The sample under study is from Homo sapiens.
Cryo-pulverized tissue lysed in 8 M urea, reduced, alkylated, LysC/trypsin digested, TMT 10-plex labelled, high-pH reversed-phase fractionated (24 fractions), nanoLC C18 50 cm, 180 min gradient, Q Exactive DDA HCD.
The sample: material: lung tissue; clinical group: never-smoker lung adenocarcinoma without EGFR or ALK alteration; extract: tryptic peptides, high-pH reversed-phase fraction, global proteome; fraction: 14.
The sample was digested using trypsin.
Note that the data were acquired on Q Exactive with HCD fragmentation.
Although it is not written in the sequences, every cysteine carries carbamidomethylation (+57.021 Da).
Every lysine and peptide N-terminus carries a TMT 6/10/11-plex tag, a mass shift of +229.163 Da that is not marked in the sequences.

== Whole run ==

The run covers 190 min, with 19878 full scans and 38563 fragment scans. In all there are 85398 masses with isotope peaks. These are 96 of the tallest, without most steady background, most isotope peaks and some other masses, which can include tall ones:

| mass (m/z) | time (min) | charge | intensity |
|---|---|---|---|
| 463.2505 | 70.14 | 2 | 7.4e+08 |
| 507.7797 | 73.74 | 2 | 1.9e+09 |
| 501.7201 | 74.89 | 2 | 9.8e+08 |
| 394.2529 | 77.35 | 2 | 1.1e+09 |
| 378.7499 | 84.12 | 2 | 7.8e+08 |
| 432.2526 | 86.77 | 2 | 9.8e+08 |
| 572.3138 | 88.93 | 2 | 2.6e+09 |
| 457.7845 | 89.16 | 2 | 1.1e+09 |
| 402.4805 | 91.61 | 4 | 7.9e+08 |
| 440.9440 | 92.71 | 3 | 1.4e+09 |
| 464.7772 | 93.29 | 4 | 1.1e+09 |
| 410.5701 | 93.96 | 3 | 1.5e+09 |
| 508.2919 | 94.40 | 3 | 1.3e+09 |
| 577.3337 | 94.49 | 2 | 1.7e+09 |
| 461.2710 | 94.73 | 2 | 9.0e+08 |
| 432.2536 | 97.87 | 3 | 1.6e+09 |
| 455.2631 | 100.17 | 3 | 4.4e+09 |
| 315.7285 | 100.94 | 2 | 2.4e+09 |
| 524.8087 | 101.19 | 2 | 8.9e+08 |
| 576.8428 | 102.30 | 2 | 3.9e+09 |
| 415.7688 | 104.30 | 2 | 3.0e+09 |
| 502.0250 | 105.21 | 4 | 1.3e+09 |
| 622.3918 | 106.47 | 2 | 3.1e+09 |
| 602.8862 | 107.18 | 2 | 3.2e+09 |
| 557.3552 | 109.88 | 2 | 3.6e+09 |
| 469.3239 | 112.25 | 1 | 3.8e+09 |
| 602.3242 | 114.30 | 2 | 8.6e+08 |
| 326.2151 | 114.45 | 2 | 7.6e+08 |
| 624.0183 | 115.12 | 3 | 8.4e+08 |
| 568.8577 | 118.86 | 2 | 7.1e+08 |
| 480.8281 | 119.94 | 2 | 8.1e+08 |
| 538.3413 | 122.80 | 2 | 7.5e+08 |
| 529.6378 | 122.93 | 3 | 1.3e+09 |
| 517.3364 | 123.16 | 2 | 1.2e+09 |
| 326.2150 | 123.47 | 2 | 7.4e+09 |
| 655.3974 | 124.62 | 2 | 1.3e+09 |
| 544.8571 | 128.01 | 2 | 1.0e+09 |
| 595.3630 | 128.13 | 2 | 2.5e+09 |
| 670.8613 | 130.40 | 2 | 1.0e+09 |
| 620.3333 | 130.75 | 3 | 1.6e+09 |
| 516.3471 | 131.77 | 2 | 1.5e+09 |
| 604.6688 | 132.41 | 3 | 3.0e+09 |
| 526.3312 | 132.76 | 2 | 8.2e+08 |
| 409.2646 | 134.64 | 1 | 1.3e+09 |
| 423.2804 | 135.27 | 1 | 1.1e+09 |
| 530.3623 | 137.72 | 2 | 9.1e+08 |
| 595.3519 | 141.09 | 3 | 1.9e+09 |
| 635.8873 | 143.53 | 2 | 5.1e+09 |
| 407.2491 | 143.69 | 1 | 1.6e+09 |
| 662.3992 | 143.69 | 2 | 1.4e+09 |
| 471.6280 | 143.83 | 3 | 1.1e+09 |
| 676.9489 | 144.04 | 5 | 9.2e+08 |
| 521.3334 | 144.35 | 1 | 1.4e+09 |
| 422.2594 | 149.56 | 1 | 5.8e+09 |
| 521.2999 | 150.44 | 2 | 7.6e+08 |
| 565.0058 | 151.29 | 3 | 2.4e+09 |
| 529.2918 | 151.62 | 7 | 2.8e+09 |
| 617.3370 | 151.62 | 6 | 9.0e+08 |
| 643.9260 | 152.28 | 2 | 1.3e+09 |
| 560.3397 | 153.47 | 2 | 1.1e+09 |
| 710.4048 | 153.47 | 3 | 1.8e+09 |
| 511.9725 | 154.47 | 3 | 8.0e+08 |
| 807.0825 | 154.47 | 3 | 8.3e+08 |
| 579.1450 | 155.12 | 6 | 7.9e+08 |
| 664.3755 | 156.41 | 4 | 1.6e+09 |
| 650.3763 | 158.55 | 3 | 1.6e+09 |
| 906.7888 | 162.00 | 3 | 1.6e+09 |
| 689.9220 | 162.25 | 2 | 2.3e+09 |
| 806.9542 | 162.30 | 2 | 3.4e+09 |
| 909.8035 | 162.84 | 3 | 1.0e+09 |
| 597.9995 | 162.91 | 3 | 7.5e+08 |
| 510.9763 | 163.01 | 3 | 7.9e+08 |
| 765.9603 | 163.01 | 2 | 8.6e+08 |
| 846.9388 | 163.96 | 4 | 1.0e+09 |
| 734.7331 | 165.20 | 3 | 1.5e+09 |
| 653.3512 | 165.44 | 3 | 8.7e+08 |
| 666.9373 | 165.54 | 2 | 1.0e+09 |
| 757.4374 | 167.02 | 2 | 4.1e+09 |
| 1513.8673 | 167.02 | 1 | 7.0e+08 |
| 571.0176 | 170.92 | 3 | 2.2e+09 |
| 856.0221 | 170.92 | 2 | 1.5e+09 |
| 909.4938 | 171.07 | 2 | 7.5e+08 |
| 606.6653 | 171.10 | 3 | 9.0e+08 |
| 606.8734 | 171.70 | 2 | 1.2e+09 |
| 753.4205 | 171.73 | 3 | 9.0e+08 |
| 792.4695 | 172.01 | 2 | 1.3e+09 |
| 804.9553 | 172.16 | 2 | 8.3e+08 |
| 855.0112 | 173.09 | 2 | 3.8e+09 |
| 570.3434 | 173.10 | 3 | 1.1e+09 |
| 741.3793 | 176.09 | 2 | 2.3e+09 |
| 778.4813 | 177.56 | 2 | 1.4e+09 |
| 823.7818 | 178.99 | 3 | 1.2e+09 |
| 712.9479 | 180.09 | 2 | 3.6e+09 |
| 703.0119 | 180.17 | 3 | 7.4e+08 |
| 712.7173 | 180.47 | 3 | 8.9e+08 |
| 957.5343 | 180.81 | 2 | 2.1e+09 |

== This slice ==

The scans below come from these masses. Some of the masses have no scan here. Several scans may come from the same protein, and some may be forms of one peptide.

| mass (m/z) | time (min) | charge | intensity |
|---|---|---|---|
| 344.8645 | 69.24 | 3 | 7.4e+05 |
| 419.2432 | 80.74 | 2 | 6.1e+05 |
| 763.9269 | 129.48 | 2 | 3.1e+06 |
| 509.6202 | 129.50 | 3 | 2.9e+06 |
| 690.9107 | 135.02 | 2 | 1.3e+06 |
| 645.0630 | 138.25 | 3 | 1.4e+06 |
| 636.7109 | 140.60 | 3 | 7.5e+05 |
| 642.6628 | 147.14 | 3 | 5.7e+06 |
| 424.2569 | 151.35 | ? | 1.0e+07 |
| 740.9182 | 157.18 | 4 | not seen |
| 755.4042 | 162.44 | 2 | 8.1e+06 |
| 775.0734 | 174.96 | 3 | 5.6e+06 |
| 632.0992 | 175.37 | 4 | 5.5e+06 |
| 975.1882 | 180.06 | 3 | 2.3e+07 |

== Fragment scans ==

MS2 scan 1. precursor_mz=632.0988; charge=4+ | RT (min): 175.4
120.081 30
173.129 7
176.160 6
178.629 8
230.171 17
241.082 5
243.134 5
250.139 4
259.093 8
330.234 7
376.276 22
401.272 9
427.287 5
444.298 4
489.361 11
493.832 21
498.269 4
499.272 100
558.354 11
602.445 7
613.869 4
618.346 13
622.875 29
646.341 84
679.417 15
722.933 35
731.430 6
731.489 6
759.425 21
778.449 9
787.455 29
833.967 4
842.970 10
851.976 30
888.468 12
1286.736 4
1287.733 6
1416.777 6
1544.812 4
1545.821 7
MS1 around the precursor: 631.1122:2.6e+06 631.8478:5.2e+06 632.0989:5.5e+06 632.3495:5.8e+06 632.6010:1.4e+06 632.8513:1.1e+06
Rank 1: M[+15.9949]ADFLEESIEEVRELIK (prob. 90%)
Protein: Fer-1-like protein 6 (FER1L6, Q2WGJ9)
Fragment ions:
mz,ion
120.081,Imm-F
230.171,whole tag
241.082,internal EE-H2O
243.134,internal LE
259.093,internal EE
376.276,y1
444.298,y5++
489.361,y2
493.832,y6++
499.272,b3-CH4SO
558.354,y7++
602.445,y3
613.869,y8-H2O++
622.875,y8++
646.341,b4-CH4SO
679.417,y9++
722.933,y10++
731.489,y4
759.425,b5-CH4SO
778.449,y11-H2O++
787.455,y11++
842.970,y12-H2O++
851.976,y12++
888.468,b6-CH4SO

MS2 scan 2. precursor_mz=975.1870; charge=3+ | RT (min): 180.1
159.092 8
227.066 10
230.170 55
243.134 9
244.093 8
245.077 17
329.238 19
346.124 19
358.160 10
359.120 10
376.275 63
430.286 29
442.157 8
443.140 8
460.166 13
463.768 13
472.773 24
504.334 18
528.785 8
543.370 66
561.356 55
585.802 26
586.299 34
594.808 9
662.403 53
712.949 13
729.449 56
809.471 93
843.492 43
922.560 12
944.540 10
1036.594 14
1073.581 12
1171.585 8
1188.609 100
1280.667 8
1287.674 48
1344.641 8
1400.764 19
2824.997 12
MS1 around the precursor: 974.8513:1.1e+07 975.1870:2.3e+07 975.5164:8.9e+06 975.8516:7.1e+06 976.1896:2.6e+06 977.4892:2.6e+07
Rank 1: VTIWNTEDVILEDENIFTGQK at M+1 (prob. 99%)
Protein: Fer-1-like protein 6 (FER1L6, Q2WGJ9)
Fragment ions:
mz,ion
159.092,Imm-W
227.066,internal ED-H2O
230.170,whole tag
243.134,internal LE
244.093,internal EN
245.077,internal ED
329.238,b1
346.124,internal TED
358.160,internal LED
359.120,internal DEN
376.275,y1
430.286,b2
460.166,internal NTED
504.334,y2
543.370,b3
561.356,y3
662.403,y4
729.449,b4
809.471,y5
843.492,b5
922.560,y6
944.540,b6
1036.594,y7
1073.581,b7
1171.585,b8-NH3
1188.609,b8
1280.667,y9
1287.674,b9
1400.764,b10

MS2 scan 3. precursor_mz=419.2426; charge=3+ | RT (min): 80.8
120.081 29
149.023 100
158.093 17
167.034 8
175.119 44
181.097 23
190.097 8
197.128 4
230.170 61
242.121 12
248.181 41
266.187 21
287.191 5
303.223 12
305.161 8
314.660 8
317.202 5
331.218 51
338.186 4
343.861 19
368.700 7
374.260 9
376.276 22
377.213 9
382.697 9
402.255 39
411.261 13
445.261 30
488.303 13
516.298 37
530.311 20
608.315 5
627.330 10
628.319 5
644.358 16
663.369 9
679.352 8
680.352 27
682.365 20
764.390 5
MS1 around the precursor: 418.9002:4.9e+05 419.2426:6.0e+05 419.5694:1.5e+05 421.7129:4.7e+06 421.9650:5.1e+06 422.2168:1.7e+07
Rank 1: unknown

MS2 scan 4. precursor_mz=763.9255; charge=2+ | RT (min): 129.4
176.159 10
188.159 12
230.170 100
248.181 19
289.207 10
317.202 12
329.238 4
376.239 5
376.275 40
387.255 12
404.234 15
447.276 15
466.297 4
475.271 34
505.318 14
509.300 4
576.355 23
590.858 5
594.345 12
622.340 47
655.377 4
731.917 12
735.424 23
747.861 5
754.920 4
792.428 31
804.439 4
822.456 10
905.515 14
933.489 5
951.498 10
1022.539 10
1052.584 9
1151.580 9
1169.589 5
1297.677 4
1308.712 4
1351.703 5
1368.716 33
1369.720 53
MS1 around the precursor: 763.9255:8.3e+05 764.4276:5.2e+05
Rank 1: SSAFISEAEK (prob. 99%)
Protein: Fer-1-like protein 6 (FER1L6, Q2WGJ9)
Fragment ions:
mz,ion
230.170,whole tag
289.207,a1
317.202,b1
376.239,a2
376.275,y1
404.234,b2
447.276,a3
475.271,b3
505.318,y2
576.355,y3
594.345,a4
622.340,b4
735.424,b5
754.920,precursor-H2O++
792.428,y5
804.439,b6-H2O
822.456,b6
905.515,y6
933.489,b7-H2O
951.498,b7
1022.539,b8
1052.584,y7
1151.580,b9

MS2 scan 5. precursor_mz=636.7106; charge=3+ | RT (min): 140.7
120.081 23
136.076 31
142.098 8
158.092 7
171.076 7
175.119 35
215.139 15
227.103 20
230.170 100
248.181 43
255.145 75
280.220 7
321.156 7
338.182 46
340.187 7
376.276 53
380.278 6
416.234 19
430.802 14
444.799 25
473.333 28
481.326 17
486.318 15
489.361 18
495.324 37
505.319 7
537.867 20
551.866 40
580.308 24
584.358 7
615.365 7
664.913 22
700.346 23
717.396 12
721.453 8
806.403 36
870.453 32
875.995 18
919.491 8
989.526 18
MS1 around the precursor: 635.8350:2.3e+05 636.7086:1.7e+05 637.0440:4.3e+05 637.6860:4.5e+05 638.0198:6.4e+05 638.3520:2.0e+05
Rank 1: KLSTTLPEIEYR (prob. 99%)
Protein: Macoilin (MACO1, Q8N5G2)
Fragment ions:
mz,ion
136.076,Imm-Y
158.092,y1-NH3
175.119,y1
230.170,whole tag
321.156,y2-NH3
338.182,y2
340.187,internal LPE
444.799,b4++
486.318,b5-H2O++
495.324,b5++
551.866,b6++
580.308,y4
664.913,b8++
721.453,b9++
806.403,y6
919.491,y7

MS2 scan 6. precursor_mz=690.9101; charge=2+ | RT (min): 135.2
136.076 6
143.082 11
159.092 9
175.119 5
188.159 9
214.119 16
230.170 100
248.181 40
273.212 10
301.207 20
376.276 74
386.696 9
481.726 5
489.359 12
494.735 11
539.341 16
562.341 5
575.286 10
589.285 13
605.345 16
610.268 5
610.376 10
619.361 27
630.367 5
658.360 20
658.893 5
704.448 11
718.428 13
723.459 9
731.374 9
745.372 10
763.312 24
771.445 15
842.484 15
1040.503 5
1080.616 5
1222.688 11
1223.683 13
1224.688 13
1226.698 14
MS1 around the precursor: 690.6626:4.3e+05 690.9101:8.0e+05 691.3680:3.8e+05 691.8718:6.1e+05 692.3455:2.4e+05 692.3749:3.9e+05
Rank 1: AVEELAYK (prob. 99%)
Protein: BUD13 homolog (BUD13, Q9BRD0)
Fragment ions:
mz,ion
136.076,Imm-Y
230.170,whole tag
273.212,a1
301.207,b1
376.276,y1
539.341,y2
610.376,y3
630.367,a4
658.360,b4
723.459,y4
771.445,b5
842.484,b6
1080.616,y7

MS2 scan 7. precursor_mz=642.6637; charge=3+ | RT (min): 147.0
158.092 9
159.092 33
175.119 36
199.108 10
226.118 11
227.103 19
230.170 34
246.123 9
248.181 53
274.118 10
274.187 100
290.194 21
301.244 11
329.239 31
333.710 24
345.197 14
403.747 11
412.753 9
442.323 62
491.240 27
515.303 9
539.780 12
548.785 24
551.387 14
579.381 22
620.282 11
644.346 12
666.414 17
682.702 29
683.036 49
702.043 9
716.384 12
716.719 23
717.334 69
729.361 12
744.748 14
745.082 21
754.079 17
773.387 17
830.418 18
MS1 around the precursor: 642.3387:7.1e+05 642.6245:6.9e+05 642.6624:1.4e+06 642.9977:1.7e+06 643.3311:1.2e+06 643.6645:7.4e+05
Rank 1: VLHSWEDIPEVGCR (prob. 99%)
Protein: Fer-1-like protein 6 (FER1L6, Q2WGJ9)
Fragment ions:
mz,ion
158.092,y1-NH3
159.092,Imm-W
175.119,y1
199.108,internal PE-CO
227.103,internal PE
230.170,whole tag
246.123,y4++
274.118,internal SW
290.194,b3++
301.244,a1
329.239,b1
333.710,b4++
442.323,b2
491.240,y4
539.780,b7-H2O++
548.785,b7++
551.387,a3
579.381,b3
620.282,y5
666.414,b4
717.334,y6
830.418,y7

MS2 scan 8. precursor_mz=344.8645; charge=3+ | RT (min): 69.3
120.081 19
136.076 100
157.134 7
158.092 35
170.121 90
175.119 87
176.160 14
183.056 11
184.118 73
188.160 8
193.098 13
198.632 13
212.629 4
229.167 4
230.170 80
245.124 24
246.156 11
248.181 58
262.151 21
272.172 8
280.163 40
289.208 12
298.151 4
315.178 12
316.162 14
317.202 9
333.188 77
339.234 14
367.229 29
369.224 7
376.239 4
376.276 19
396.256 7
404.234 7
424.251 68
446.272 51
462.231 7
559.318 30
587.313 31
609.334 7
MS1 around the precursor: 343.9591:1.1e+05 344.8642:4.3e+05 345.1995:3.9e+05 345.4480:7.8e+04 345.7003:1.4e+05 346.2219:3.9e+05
Rank 1: HGYIASR (prob. 99%)
Protein: Gastrokine-2 (GKN2, Q86XP6)
Fragment ions:
mz,ion
136.076,Imm-Y
158.092,y1-NH3
175.119,y1
184.118,b1++
212.629,b2++
230.170,whole tag
245.124,y2-NH3
262.151,y2
315.178,y3-H2O
316.162,y3-NH3
333.188,y3
339.234,a1
367.229,b1
396.256,a2
424.251,b2
446.272,y4
559.318,a3
587.313,b3
609.334,y5

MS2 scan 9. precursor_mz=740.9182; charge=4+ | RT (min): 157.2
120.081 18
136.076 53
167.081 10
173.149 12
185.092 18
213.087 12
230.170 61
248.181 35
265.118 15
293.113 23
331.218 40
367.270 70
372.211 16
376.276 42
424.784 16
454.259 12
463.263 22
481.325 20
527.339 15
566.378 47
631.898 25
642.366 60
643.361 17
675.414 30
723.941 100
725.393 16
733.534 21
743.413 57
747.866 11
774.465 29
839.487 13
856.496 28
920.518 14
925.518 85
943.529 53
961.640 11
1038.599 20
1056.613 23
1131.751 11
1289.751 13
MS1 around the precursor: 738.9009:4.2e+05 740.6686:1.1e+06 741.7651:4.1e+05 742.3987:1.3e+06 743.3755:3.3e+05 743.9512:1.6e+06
Rank 1: M[+15.9949]TLDTLSIYETPSMGLLDKK at M+1 (prob. 99%)
Protein: Eukaryotic translation initiation factor 3 subunit B (EIF3B, P55884)
Fragment ions:
mz,ion
136.076,Imm-Y
167.081,internal PS-H2O
185.092,internal PS
230.170,whole tag
265.118,internal YE-CO
293.113,internal YE
367.270,y2++
376.276,y1
424.784,y3++
481.325,y4++
527.339,b3-CH4SO
566.378,y6++
631.898,y7++
642.366,b4-CH4SO
675.414,y8++
723.941,y9++
733.534,y2
743.413,b5-CH4SO
774.465,y10++
856.496,b6-CH4SO
920.518,y12++
943.529,b7-CH4SO
961.640,y4
1056.613,b8-CH4SO
1131.751,y6

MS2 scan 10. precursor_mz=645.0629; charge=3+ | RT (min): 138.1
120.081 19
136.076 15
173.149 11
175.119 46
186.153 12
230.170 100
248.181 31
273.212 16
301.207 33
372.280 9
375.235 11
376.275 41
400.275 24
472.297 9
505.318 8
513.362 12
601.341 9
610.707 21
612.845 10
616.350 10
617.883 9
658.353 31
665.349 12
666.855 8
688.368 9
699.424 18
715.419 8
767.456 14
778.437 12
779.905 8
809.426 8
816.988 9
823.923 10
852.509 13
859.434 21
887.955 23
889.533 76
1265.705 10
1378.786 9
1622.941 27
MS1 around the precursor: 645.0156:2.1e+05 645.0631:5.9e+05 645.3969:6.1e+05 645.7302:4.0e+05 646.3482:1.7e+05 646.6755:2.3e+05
Rank 1: AVLGEVKLCEK (prob. 99%)
Protein: Elongation factor 1-gamma (EEF1G, P26641)
Fragment ions:
mz,ion
230.170,whole tag
273.212,a1
301.207,b1
372.280,a2
376.275,y1
400.275,b2
505.318,y2
513.362,b3
617.883,y6++
665.349,y3
699.424,b5
767.456,y9++
778.437,y4
816.988,y10++

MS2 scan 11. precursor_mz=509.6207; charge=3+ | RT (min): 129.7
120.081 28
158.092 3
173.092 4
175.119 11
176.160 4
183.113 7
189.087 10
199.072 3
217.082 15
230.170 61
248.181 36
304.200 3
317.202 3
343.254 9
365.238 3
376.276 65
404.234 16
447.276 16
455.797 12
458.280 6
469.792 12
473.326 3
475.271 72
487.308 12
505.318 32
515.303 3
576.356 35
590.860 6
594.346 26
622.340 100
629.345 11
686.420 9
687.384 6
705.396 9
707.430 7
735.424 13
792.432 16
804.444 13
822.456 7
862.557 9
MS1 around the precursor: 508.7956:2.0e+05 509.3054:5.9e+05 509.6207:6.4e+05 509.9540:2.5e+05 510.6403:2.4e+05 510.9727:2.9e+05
The same neutral mass as scan 4, at another charge and at about the same time. Shared peaks include that scan's b3, b4, b5, b6, y1, y2, y3 and y5.
Rank 1: SSAFISEAEK (prob. 99%)
Protein: Fer-1-like protein 6 (FER1L6, Q2WGJ9)
Fragment ions:
mz,ion
120.081,Imm-F
189.087,internal SE-CO
199.072,internal SE-H2O
217.082,internal SE
230.170,whole tag
317.202,b1
376.276,y1
404.234,b2
447.276,a3
475.271,b3
487.308,y2-H2O
505.318,y2
576.356,y3
594.346,a4
622.340,b4
687.384,y4-H2O
705.396,y4
707.430,a5
735.424,b5
792.432,y5
804.444,b6-H2O
822.456,b6

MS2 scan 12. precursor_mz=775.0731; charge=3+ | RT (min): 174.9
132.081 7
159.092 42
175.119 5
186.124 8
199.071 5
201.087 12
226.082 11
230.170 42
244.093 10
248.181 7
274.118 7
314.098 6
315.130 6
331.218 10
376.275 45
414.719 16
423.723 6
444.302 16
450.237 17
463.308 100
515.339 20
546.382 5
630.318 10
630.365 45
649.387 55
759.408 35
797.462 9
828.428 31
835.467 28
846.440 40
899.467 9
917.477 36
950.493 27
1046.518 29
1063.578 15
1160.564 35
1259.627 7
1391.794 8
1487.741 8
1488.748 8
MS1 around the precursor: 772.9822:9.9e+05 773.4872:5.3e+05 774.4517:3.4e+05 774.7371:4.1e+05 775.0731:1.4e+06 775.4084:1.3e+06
Rank 1: TIADESAENVIDWWSK at M+1 (prob. 99%)
Protein: Fer-1-like protein 6 (FER1L6, Q2WGJ9)
Fragment ions:
mz,ion
159.092,Imm-W
201.087,internal AE
226.082,internal EN-H2O
230.170,whole tag
244.093,internal EN
274.118,internal WS
315.130,internal AEN
331.218,b1
376.275,y1
444.302,b2
463.308,y2
515.339,b3
630.365,b4
649.387,y3
759.408,b5
828.428,b6-H2O
835.467,y4
846.440,b6
899.467,b7-H2O
917.477,b7
950.493,y5
1046.518,b8
1063.578,y6
1160.564,b9
1259.627,b10
1487.741,b12
1488.748,b12 isotope

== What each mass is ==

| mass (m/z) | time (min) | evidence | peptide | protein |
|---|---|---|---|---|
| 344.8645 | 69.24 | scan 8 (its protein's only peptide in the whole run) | HGYIASR | GKN2 (rests on one peptide) |
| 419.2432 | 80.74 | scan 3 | unlabelled | - |
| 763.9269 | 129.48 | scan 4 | SSAFISEAEK | FER1L6 |
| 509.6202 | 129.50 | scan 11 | SSAFISEAEK | FER1L6 |
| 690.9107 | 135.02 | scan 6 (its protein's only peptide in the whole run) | AVEELAYK | BUD13 (rests on one peptide) |
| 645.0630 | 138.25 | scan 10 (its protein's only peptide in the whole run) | AVLGEVKLCEK | EEF1G (rests on one peptide) |
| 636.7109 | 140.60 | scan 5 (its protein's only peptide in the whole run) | KLSTTLPEIEYR | MACO1 (rests on one peptide) |
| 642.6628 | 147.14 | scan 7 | VLHSWEDIPEVGCR | FER1L6 |
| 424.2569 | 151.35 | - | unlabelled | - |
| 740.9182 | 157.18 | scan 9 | M[+15.9949]TLDTLSIYETPSMGLLDKK at M+1 | EIF3B |
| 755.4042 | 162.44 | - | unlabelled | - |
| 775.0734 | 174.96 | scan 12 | TIADESAENVIDWWSK at M+1 | FER1L6 |
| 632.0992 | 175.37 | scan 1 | M[+15.9949]ADFLEESIEEVRELIK | FER1L6 |
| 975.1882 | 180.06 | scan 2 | VTIWNTEDVILEDENIFTGQK at M+1 | FER1L6 |

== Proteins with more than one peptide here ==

- Scans 1, 2, 4, 7, 11 and 12: 5 peptides of Fer-1-like protein 6 (FER1L6, Q2WGJ9). These scans cover residues 603-619, 640-649, 1201-1216, 1531-1544 and 1600-1620 of its 1857 residues.